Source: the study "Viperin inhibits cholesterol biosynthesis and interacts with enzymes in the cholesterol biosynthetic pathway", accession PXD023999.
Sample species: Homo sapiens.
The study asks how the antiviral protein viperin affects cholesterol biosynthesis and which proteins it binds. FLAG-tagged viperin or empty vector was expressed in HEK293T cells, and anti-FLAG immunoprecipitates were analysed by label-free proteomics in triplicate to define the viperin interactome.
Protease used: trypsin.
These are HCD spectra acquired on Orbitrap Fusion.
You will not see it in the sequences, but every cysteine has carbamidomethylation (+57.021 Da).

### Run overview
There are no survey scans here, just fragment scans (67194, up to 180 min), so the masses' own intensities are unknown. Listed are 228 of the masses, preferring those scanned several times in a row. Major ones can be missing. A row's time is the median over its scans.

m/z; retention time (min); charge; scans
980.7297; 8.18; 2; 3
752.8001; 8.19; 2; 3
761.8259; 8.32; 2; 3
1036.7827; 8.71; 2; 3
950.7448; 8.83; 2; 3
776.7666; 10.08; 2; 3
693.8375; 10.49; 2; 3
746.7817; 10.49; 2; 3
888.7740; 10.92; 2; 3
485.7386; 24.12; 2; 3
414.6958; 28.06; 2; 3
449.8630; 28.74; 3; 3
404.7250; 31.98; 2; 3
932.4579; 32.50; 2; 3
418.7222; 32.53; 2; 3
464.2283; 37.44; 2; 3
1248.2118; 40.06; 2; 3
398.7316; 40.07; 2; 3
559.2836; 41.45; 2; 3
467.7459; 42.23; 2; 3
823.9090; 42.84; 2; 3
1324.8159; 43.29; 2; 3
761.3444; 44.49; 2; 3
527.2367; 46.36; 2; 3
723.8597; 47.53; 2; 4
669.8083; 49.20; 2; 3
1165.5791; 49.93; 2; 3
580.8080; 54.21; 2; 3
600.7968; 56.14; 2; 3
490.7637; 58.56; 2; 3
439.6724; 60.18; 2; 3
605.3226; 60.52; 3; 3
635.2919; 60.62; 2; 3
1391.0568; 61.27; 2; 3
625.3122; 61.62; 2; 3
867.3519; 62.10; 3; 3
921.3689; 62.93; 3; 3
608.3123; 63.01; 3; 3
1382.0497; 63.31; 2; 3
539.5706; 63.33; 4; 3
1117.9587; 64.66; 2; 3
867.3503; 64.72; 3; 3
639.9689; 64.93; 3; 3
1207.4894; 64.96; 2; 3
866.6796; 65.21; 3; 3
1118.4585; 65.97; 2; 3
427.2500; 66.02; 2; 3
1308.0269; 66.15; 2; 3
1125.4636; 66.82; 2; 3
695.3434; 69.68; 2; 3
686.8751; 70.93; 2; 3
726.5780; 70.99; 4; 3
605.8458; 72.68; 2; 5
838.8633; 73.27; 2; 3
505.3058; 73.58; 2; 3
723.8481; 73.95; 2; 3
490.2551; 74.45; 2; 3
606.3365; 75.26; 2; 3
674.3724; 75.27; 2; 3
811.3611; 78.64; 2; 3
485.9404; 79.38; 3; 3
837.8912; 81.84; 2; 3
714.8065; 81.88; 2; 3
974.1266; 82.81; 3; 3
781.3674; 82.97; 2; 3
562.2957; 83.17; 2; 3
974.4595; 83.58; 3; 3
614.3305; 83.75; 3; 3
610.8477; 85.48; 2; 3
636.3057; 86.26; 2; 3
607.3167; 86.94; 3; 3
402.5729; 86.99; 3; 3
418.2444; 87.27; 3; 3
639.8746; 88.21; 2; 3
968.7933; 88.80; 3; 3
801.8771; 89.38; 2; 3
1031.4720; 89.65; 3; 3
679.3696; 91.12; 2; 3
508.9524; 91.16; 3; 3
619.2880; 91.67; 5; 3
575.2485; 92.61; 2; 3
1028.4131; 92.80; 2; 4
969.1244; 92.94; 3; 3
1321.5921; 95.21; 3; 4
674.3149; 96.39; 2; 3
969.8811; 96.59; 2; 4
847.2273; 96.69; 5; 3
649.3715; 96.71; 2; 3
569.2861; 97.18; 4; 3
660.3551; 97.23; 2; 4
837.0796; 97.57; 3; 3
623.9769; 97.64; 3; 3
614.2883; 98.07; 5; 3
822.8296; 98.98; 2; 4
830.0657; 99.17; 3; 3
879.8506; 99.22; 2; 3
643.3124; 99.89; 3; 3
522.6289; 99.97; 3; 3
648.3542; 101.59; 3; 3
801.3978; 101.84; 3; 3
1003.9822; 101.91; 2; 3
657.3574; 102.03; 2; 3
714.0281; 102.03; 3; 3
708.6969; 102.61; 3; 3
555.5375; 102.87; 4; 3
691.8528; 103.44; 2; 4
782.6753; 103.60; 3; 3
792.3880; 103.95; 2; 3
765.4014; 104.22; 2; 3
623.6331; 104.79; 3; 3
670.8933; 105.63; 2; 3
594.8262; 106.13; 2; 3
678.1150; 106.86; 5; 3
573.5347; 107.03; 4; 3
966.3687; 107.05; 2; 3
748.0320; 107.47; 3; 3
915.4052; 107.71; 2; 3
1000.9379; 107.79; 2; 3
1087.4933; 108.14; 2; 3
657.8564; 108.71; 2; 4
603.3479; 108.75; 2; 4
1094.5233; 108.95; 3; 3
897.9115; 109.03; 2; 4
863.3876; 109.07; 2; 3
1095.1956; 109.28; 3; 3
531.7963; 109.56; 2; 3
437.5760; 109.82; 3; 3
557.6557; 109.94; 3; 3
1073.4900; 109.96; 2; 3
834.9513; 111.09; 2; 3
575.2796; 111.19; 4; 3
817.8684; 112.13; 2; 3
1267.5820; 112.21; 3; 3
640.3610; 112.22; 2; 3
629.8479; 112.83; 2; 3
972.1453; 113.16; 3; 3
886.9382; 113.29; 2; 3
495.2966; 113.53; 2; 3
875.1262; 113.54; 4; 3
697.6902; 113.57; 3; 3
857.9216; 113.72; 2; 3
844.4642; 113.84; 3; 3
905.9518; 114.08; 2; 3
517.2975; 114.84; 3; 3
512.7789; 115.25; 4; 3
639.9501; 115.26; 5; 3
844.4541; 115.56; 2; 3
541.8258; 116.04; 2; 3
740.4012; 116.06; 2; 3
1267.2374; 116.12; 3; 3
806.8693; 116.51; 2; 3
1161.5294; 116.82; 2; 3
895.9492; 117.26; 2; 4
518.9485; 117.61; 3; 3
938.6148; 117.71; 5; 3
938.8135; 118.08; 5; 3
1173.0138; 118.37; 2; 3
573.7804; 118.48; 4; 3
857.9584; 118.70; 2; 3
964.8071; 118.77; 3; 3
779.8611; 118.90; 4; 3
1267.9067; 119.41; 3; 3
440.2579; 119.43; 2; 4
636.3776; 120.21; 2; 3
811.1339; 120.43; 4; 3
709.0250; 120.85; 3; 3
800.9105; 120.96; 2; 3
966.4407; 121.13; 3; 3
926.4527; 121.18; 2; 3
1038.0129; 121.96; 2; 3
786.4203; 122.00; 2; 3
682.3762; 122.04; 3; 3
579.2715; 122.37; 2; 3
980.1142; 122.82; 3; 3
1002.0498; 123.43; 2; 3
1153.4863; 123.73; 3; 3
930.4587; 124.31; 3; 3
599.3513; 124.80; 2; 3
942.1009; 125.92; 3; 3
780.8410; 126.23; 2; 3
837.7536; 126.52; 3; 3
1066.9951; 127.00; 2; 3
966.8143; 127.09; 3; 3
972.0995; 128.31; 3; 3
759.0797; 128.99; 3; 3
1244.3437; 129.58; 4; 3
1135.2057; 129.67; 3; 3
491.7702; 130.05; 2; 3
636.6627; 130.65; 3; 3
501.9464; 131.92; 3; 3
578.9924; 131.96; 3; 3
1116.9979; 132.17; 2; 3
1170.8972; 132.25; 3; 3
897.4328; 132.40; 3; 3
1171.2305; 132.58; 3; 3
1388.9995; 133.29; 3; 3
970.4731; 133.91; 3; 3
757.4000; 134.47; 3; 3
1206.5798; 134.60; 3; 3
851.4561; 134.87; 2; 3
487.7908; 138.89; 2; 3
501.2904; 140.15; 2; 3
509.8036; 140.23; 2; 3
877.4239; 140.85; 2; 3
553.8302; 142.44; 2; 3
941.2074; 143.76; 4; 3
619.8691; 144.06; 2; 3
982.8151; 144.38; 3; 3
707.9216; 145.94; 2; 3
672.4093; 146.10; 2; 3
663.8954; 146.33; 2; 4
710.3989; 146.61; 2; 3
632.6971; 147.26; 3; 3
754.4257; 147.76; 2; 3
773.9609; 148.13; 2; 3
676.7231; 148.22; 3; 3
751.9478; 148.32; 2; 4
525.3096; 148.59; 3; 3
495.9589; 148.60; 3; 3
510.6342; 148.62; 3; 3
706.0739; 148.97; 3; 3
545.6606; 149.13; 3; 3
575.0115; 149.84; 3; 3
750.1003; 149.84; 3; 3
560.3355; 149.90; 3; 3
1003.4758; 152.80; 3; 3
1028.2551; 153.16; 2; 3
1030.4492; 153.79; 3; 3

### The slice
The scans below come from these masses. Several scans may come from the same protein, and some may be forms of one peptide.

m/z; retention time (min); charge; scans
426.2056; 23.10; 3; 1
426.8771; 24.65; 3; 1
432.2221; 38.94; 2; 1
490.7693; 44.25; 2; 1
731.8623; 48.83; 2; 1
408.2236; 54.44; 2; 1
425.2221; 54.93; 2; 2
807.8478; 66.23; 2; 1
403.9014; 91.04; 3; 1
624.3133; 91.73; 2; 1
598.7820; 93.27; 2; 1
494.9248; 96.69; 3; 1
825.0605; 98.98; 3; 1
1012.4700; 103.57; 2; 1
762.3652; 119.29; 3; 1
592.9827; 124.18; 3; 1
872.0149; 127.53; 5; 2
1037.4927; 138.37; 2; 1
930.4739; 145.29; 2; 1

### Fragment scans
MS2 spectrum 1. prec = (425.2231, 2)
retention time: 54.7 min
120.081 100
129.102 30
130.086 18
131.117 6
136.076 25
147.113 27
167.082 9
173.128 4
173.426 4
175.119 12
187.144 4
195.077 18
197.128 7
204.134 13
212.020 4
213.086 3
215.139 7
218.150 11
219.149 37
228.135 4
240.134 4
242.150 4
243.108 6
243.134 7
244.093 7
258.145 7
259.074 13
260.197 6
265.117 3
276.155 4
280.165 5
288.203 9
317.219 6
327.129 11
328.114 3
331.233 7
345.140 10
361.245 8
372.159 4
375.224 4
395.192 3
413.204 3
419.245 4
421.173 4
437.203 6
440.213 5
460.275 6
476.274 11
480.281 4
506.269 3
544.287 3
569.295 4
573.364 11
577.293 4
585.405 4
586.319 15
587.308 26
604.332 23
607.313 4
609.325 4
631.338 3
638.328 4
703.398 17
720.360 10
Plausible peptides:
1. ELTMVEK | probable
2. EM[+15.9949]LELAK | outside chance
More than one peptide fits the precursor and some of the fragments.
Fragment ions under the best match: y1-18 at 129.102, y1 at 147.113, y1-17 at 130.086, y2-18 at 258.145, b2 at 243.134, a2 at 215.139, y3 at 375.224, y2 at 276.155, y5 at 607.313, y4 at 506.269

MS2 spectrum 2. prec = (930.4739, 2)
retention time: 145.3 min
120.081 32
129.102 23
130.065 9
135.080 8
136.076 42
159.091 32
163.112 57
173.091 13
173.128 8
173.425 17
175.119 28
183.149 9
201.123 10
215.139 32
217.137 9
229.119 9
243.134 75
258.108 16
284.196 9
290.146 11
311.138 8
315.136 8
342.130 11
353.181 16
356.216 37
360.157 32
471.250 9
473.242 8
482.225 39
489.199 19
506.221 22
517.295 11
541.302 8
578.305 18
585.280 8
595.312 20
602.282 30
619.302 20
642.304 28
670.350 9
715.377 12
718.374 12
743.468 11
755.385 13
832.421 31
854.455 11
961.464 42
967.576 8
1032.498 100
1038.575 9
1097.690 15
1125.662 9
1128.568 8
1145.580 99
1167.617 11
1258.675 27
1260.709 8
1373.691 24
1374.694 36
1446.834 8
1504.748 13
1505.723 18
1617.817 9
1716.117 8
Plausible peptides:
1. LELMDIIAENVLSEDR | secure
Fragment ions: y9 at 1032.498, y10 at 1145.580, b2 at 243.134, y8 at 961.464, b3 at 356.216, y12 isotope at 1374.694, int(LMD) at 360.157, a2 at 215.139, y7 at 832.421, b5 at 602.282, y1 at 175.119, y11 at 1258.675, y12 at 1373.691, y4 at 506.221, y5 at 619.302, y4-17 at 489.199, y6 at 718.374, b6 at 715.377, y2 at 290.146, int(LS) at 201.123, y14 at 1617.817, int(DI) at 229.119, int(LMDI) at 473.242, int(LS-28) at 173.128

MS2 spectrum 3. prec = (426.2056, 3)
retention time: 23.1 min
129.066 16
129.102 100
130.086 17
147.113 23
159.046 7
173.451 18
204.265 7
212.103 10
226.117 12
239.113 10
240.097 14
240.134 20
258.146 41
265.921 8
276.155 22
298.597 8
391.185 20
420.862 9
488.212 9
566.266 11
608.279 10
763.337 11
Plausible peptides:
1. QQEKEDKDEK | probable
Fragment ions: y1-18 at 129.102, y2-18 at 258.146, y1 at 147.113, y2 at 276.155, y3 at 391.185, y1-17 at 130.086, b2-17 at 240.097, y6 at 763.337, y9-17^2 at 566.266, b2-18 at 239.113

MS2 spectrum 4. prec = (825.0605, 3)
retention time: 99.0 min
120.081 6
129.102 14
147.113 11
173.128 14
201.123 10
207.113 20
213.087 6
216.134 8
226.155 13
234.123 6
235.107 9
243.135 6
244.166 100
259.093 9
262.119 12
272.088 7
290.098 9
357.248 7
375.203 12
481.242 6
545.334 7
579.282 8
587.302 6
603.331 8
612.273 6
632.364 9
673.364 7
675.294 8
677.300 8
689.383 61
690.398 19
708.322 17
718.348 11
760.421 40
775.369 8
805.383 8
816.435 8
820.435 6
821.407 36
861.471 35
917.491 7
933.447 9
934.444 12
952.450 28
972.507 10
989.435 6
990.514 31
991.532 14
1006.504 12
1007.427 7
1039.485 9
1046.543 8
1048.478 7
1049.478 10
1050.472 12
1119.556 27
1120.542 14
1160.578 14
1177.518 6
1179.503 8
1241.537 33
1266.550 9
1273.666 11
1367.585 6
Plausible peptides:
1. SFSKEELMSSDLEETAGSTSIPK | secure
Fragment ions: y2 at 244.166, y7 at 689.383, y8 at 760.421, b7 at 821.407, y9 at 861.471, b11 at 1241.537, y10 at 990.514, b8 at 952.450, y11 at 1119.556, a2 at 207.113, b6 at 708.322, y1-18 at 129.102, int(SI-28) at 173.128, y2-18 at 226.155, b8-18 at 934.444, b20-17^2 at 1050.472, y1 at 147.113, y10-18 at 972.507, int(SI) at 201.123, y6 at 632.364, b2 at 235.107, int(SSD) at 290.098, int(EE) at 259.093, b9 at 1039.485, b5 at 579.282, int(SK) at 216.134, y3 at 357.248, y5 at 545.334, int(SSD-18) at 272.088, int(EL) at 243.135, b11-18^2 at 612.273, Imm-F at 120.081

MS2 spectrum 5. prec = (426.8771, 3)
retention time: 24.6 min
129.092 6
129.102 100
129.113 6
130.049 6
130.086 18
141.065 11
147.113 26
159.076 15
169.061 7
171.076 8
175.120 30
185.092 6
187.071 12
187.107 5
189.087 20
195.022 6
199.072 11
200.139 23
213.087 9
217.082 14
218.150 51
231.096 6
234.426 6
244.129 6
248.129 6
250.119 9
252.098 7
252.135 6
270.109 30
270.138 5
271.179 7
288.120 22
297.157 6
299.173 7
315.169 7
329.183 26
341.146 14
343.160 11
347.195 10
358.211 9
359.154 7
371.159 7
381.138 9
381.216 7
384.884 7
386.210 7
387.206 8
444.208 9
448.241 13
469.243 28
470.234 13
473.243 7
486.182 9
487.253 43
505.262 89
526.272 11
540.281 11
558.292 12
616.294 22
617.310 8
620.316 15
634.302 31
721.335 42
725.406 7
Plausible peptides:
1. AKGETASEGTEAK | secure
Fragment ions: y1-18 at 129.102, y5 at 505.262, y2 at 218.150, b5 at 487.253, y7 at 721.335, y6 at 634.302, int(GET-18) at 270.109, b5-18 at 469.243, y1 at 147.113, y3-18 at 329.183, b2 at 200.139, int(GET) at 288.120, y6-18 at 616.294, int(SE-28) at 189.087, y1-17 at 130.086, int(AS) at 159.076, int(SE) at 217.082, y4 at 448.241, int(GE) at 187.071, b6 at 558.292, b6-18 at 540.281, int(SE-18) at 199.072, int(AS-18) at 141.065, y3 at 347.195, a4 at 358.211, int(ET-18) at 213.087, int(GETA) at 359.154, b4 at 386.210, int(GE-18) at 169.061, int(KGE) at 315.169, b5^2 at 244.129, b4-17^2 at 185.092, int(KGE-18) at 297.157, int(ET) at 231.096

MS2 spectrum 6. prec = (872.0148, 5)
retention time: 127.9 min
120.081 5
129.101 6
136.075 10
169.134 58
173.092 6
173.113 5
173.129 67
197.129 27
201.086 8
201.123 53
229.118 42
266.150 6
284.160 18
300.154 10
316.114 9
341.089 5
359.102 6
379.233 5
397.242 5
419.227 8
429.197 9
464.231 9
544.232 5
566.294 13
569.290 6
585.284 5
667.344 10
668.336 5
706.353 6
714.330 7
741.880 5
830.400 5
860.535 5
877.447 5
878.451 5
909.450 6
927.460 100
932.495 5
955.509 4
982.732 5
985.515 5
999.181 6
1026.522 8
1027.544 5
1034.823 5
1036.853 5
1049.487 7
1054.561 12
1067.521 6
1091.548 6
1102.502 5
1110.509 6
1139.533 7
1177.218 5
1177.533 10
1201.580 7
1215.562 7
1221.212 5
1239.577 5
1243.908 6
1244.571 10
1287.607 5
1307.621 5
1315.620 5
Plausible peptides: no reliable match

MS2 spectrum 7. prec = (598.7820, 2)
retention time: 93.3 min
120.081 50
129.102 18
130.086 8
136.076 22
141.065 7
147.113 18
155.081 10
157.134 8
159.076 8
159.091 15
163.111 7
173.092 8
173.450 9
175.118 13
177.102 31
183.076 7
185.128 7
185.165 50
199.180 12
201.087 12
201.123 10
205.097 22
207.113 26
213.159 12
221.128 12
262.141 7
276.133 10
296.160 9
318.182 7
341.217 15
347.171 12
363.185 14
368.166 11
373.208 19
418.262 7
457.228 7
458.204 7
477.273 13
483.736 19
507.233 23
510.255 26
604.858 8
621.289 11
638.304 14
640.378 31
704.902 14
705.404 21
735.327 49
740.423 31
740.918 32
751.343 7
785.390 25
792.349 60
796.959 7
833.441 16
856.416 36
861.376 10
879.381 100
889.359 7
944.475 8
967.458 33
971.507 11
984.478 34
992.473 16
Plausible peptides:
1. GFLSGPMGSGMR | secure
Fragment ions: y9 at 879.381, y8 at 792.349, Imm-F at 120.081, y7 at 735.327, a2 at 177.102, y5 at 507.233, b2 at 205.097, y10 at 992.473, y3 at 363.185, y1 at 175.118, y7^2 at 368.166, y9-18 at 861.376, b3 at 318.182
Probable second peptide in the scan: LVQAFQFTDK (2+), giving y1 at 147.113, b2 at 213.159, y2 at 262.141, b3 at 341.217, y4 at 510.255, y7 at 856.416, y8 at 984.478

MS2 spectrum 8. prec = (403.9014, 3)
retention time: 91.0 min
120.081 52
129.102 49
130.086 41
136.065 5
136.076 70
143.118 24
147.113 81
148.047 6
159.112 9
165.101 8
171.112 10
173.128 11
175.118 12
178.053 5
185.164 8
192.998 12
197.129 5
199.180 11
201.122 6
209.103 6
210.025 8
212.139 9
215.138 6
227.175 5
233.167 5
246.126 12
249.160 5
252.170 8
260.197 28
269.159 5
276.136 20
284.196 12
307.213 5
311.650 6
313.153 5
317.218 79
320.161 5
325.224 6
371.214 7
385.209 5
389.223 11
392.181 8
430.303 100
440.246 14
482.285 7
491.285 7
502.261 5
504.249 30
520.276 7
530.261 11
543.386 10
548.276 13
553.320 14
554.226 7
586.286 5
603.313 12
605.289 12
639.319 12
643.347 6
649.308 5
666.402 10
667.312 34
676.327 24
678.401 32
Plausible peptides:
1. M[+15.9949]KLDYILGLK | secure
Fragment ions: y4 at 430.303, y1 at 147.113, y3 at 317.218, Imm-Y at 136.076, y1-18 at 129.102, y1-17 at 130.086, b5 at 667.312, b4 at 504.249, y2 at 260.197, int(LG-28) at 143.118, b2 at 276.136, b5-64 at 603.313, int(ILG) at 284.196, a5 at 639.319, b3 at 389.223, int(IL-28) at 199.180, y5 at 543.386, int(LG) at 171.112, b2-64 at 212.139, y3^2 at 159.112, int(LDY) at 392.181, int(KLDY) at 520.276, b3-18 at 371.214, b3-64 at 325.224, b5-18 at 649.308, int(IL) at 227.175

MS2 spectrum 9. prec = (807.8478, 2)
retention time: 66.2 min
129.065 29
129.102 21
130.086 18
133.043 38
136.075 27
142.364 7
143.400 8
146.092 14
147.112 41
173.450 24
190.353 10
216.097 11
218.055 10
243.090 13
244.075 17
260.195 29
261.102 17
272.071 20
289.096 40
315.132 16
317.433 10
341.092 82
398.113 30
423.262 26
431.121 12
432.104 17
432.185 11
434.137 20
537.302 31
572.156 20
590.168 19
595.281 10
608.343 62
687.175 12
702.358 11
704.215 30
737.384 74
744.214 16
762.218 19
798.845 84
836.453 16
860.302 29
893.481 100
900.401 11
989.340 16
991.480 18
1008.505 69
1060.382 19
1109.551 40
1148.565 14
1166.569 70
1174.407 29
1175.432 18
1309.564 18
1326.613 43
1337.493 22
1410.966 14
Plausible peptides:
1. QCCGTDGVEANYIK | secure
Fragment ions: y8 at 893.481, parent-18^2 at 798.845, y6 at 737.384, y11 at 1166.569, y9 at 1008.505, y5 at 608.343, y12 at 1326.613, y1 at 147.112, y10 at 1109.551, b2 at 289.096, Imm-C(cam) at 133.043, y4 at 537.302, b6-18 at 704.215, y2 at 260.195, b11-18 at 1174.407, b8-18 at 860.302, Imm-Y at 136.075, y3 at 423.262, b12-18 at 1337.493, y1-18 at 129.102, b2-17 at 272.071, int(CGTD) at 434.137, b10-18 at 1060.382, b5-17 at 590.168, b7-17 at 762.218, y9-17 at 991.480, y12-17 at 1309.564, b11-17 at 1175.432, y1-17 at 130.086, b3-17 at 432.104, a2 at 261.102, b9-18 at 989.340, int(EAN) at 315.132, y7 at 836.453, y11-18 at 1148.565, b3-18 at 431.121

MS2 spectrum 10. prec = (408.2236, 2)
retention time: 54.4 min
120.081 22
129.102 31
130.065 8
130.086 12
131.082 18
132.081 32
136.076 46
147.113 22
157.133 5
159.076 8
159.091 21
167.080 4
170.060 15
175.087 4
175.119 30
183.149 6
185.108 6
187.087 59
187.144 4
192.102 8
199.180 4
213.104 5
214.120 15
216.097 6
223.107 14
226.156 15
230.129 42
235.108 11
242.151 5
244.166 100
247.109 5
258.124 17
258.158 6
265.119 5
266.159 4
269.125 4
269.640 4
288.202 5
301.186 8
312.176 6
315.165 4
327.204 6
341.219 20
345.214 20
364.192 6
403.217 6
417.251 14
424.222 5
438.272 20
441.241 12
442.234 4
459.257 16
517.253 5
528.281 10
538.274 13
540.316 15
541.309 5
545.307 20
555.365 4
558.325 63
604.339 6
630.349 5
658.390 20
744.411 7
Plausible peptides:
1. AWVNTPK | secure
Fragment ions: y2 at 244.166, y5 at 558.325, y4^2 at 230.129, y1-18 at 129.102, y1 at 147.113, Imm-W at 159.091, y3 at 345.214, b2 at 258.124, y4 at 459.257, y5-18 at 540.316, y2-18 at 226.156, y1-17 at 130.086, y6 at 744.411, y6-17^2 at 364.192, y3-18 at 327.204, y4-17 at 442.234, int(VNT) at 315.165

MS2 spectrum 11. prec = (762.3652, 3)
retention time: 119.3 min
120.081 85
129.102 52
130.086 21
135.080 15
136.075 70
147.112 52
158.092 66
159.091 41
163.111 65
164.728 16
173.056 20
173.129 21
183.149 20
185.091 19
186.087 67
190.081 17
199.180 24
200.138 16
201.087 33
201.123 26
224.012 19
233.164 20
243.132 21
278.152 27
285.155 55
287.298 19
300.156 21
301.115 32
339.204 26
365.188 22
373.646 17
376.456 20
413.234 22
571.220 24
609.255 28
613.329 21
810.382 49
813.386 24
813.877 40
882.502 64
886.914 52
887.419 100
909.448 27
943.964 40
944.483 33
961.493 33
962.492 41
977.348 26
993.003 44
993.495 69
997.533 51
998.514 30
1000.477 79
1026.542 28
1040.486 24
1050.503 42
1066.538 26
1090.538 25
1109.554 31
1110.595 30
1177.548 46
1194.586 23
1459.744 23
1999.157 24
Plausible peptides:
1. NAVN[+0.9840]IFGLRPVDYTDDESMK | outside chance
2. NAVNIFGLRPVDYTDDESMK as its M+1 isotope | outside chance
Fragment ions under the best match: b16-18^2 at 887.419, Imm-F at 120.081, Imm-Y at 136.075, b2 at 186.087, a2 at 158.092, b3 at 285.155, y1-18 at 129.102, y1 at 147.112, y15^2 at 886.914, y18^2 at 1050.503, y5 at 609.255, y2 at 278.152, y14^2 at 813.386, y3 at 365.188, y1-17 at 130.086

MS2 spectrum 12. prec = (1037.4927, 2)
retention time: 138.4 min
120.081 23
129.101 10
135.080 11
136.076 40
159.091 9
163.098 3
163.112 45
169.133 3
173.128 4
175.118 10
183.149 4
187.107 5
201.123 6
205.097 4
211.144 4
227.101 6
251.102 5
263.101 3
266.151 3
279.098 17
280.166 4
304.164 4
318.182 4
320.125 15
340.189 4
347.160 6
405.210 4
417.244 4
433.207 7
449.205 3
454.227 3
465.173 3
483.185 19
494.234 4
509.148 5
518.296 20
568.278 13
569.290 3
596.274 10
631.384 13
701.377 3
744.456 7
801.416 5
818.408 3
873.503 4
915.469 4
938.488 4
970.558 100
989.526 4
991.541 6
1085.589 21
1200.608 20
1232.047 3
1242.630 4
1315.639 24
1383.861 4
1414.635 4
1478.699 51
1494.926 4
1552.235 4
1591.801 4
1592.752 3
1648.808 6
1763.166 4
Plausible peptides:
1. YDFGIYDDDPEIITLER | probable
Fragment ions: y8 at 970.558, y12 at 1478.699, Imm-Y at 136.076, y11 at 1315.639, Imm-F at 120.081, y9 at 1085.589, y10 at 1200.608, y4 at 518.296, b4 at 483.185, b2 at 279.098, int(DFG) at 320.125, y5 at 631.384, a5 at 568.278, y1 at 175.118, b5 at 596.274, y6 at 744.456, int(DFGI) at 433.207, int(PE) at 227.101, y14 at 1648.808, int(YDDD) at 509.148, a2 at 251.102, y3 at 417.244, y13 at 1591.801, int(FG) at 205.097, int(FGI) at 318.182, y7 at 873.503, y2 at 304.164, int(PEI) at 340.189, int(DF) at 263.101, int(GIYD) at 449.205, b4-18 at 465.173

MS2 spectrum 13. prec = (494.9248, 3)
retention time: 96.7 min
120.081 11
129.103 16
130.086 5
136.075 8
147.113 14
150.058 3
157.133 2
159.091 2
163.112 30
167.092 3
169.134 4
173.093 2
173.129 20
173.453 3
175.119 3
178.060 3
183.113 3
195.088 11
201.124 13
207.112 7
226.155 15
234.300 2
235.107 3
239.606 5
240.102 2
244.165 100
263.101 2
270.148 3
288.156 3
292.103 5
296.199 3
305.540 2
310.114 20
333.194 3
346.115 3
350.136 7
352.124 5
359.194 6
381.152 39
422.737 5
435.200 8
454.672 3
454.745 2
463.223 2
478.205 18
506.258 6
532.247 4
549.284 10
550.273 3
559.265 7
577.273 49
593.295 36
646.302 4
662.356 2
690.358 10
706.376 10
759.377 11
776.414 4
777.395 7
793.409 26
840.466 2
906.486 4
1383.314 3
Plausible peptides:
1. GHDAPVLSLSFDPK | secure
Fragment ions: y2 at 244.165, b6 at 577.273, b4 at 381.152, y5 at 593.295, y7 at 793.409, int(LS-28) at 173.129, b3 at 310.114, b5 at 478.205, y1-18 at 129.103, y2-18 at 226.155, y1 at 147.113, int(LS) at 201.124, b8-18 at 759.377, Imm-F at 120.081, b2 at 195.088, y6 at 706.376, b7 at 690.358, int(SFD) at 350.136, int(SF-28) at 207.112, b8 at 777.395, b6-18 at 559.265, y4 at 506.258, y3 at 359.194, y1-17 at 130.086, b3-18 at 292.103, b5^2 at 239.606, y8 at 906.486, int(SF) at 235.107, int(SLS) at 288.156, int(LS-18) at 183.113, a2 at 167.092, int(FD) at 263.101

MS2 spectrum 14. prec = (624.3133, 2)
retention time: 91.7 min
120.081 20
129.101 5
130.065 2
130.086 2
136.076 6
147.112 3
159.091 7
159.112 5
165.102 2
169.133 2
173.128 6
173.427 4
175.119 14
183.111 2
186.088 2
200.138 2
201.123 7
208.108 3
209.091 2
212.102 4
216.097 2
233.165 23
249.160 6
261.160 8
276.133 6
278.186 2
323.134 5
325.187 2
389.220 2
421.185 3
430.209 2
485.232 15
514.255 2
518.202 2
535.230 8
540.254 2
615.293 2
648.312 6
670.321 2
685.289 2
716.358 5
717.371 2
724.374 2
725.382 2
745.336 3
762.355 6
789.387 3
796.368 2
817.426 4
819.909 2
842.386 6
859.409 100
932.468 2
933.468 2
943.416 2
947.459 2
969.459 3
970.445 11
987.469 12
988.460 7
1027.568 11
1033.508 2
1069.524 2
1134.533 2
Plausible peptides:
1. LFQPNLNMDR | secure
Fragment ions: y7 at 859.409, a2 at 233.165, Imm-F at 120.081, y8-18^2 at 485.232, y1 at 175.119, y8 at 987.469, y8-17 at 970.445, b2 at 261.160, y4 at 535.230, y6 at 762.355, int(FQ) at 276.133, y7-17 at 842.386, y5 at 648.312, int(PN) at 212.102, y3 at 421.185, y6-17 at 745.336, y8-18 at 969.459, y4-17 at 518.202, y7^2 at 430.209, y9 at 1134.533, b3 at 389.220, int(PNL) at 325.187

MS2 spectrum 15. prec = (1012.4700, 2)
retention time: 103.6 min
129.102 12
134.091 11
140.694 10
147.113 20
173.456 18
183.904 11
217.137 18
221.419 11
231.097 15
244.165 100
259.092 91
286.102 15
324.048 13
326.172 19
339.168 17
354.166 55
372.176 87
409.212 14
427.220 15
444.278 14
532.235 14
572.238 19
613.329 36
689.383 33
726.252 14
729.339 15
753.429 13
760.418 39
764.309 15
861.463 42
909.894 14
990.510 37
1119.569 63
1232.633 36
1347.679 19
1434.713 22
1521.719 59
Compared with scan 4, this peptide measures about 449.23 Da lighter. The peaks in common include scan 4's y1, y2, y7, y8, y9 and y10. Shifted by that mass: that scan's b6 to 259.092 (b2 here), b7 to 372.176 (b3 here).
Plausible peptides:
1. EELMSSDLEETAGSTSIPK | secure
Fragment ions: y2 at 244.165, b2 at 259.092, b3 at 372.176, y15 at 1521.719, b3-18 at 354.166, y9 at 861.463, y8 at 760.418, y10 at 990.510, y12 at 1232.633, y7 at 689.383, y14 at 1434.713, y1 at 147.113, y13 at 1347.679, b5-18 at 572.238, a2 at 231.097, y4 at 444.278, y1-18 at 129.102

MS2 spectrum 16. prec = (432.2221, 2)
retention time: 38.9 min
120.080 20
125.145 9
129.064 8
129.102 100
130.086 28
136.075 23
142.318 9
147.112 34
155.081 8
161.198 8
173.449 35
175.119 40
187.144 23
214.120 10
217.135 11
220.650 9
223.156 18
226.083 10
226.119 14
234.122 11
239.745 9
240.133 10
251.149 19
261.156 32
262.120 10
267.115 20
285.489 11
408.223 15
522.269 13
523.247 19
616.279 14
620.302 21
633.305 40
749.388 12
Plausible peptides:
1. GGVQNFNK | secure
Fragment ions: y1-18 at 129.102, y5-17 at 633.305, y1 at 147.112, y2 at 261.156, y1-17 at 130.086, Imm-F at 120.080, y3 at 408.223, y4 at 522.269, y6 at 749.388, b3 at 214.120

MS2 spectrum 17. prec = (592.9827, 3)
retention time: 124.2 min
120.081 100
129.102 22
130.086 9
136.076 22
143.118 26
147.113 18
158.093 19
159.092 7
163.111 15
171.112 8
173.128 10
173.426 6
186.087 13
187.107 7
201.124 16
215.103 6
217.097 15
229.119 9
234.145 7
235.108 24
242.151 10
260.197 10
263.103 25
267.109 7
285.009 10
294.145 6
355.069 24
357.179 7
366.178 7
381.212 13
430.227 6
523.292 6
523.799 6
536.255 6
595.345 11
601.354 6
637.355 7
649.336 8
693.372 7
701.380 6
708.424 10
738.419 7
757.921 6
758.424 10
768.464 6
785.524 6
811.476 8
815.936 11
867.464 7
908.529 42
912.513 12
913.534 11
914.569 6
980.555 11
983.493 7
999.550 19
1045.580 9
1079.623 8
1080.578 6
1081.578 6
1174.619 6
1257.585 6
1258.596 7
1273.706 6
Plausible peptides:
1. FDLQVEHPYQFLLK | secure
Fragment ions: Imm-F at 120.081, y7 at 908.529, b2 at 263.103, a2 at 235.108, y1-18 at 129.102, Imm-Y at 136.076, y1 at 147.113, y2 at 260.197, y12^2 isotope at 758.424, y8 at 1045.580, y1-17 at 130.086, int(PYQFL) at 649.336, y6 at 811.476, b10 isotope at 1258.596, y10^2 at 637.355, int(DLQ) at 357.179, int(VEH) at 366.178, y10 at 1273.706, b10 at 1257.585, y8^2 at 523.292, y9 at 1174.619, y12^2 at 757.921, y11^2 at 701.380

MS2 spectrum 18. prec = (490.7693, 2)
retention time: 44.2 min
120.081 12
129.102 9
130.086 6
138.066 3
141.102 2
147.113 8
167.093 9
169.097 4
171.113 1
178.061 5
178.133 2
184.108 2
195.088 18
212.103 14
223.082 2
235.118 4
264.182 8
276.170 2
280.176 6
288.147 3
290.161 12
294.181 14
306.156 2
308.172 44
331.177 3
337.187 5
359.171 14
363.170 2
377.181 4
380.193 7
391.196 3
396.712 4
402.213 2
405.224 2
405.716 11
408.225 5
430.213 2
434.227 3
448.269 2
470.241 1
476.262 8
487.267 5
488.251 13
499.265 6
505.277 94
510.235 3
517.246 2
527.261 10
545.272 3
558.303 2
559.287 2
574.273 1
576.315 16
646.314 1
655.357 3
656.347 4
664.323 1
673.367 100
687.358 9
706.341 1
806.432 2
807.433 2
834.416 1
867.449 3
Plausible peptides:
1. IGHPAPNFK | secure
Fragment ions: y6 at 673.367, y4 at 505.277, b3 at 308.172, int(GH) at 195.088, y5 at 576.315, int(PN) at 212.103, int(PNF) at 359.171, y2 at 294.181, y4-17 at 488.251, b3-18 at 290.161, Imm-F at 120.081, y7^2 at 405.716, int(PAPNF) at 527.261, b7 at 687.358, y1-18 at 129.102, int(GH-28) at 167.093, b5 at 476.262, y1 at 147.113, int(PAPN) at 380.193, y1-17 at 130.086, a3 at 280.176, y3 at 408.225, y4-18 at 487.267, y6^2 at 337.187, int(HP) at 235.118, int(PA) at 169.097, y3-17 at 391.196, y8^2 at 434.227, y8 at 867.449, int(HPA) at 306.156, y2-18 at 276.170, y5-17 at 559.287, b4 at 405.224, int(PA-28) at 141.102, a5 at 448.269, int(PN-28) at 184.108, b2 at 171.113

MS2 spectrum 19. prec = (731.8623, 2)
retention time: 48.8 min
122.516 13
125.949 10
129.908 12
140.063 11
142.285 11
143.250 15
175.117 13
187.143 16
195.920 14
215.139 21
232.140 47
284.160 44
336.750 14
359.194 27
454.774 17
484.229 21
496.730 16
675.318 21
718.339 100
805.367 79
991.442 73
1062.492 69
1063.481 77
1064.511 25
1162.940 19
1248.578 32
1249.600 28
Plausible peptides:
1. ITSVAWSPHHDGR | secure
Fragment ions: y6 at 718.339, y7 at 805.367, y8 at 991.442, y9 at 1062.492, y2 at 232.140, b3-18 at 284.160, y11 at 1248.578, int(TSVA) at 359.194, y12^2 at 675.318, b2 at 215.139, y4 at 484.229, a2 at 187.143, y1 at 175.117

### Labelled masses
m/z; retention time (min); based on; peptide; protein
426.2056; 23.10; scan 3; QQEKEDKDEK; PSME1
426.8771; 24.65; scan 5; AKGETASEGTEAK; WDHD1
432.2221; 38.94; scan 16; GGVQNFNK; CEP70
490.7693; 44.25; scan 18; IGHPAPNFK; PRDX1
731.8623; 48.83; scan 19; ITSVAWSPHHDGR; GEMIN5
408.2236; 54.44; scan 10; AWVNTPK; PRDX1
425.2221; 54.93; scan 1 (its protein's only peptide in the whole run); ELTMVEK; CHML (rests on one peptide)
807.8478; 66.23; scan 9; QCCGTDGVEANYIK; SF3B1
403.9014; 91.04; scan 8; M[+15.9949]KLDYILGLK; RPS9
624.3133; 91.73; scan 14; LFQPNLNMDR; BCAT1
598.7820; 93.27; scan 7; GFLSGPMGSGMR; MYEF2
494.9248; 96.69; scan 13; GHDAPVLSLSFDPK; WDHD1
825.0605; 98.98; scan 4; SFSKEELMSSDLEETAGSTSIPK; NOP56
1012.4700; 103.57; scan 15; EELMSSDLEETAGSTSIPK; NOP56
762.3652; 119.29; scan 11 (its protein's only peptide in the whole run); NAVN[+0.9840]IFGLRPVDYTDDESMK (only a guess); BARD1, if the peptide is right (rests on one peptide)
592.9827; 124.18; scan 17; FDLQVEHPYQFLLK; CCNK
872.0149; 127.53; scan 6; not assigned; -
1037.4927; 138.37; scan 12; YDFGIYDDDPEIITLER; DNAJC10
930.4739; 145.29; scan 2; LELMDIIAENVLSEDR; VPS33A

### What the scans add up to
- Scans 4 and 15: 2 peptides of Nucleolar protein 56 (NOP56, O00567). These scans cover residues 511-533 of its 594 residues.
- Scans 5 and 13: 2 peptides of WD repeat and HMG-box DNA-binding protein 1 (WDHD1, O75717). These scans cover residues 134-147 and 1069-1081 of its 1129 residues.
- Scans 10 and 18: 2 peptides of Peroxiredoxin-1 (PRDX1, Q06830). These scans cover residues 8-16 and 86-92 of its 199 residues.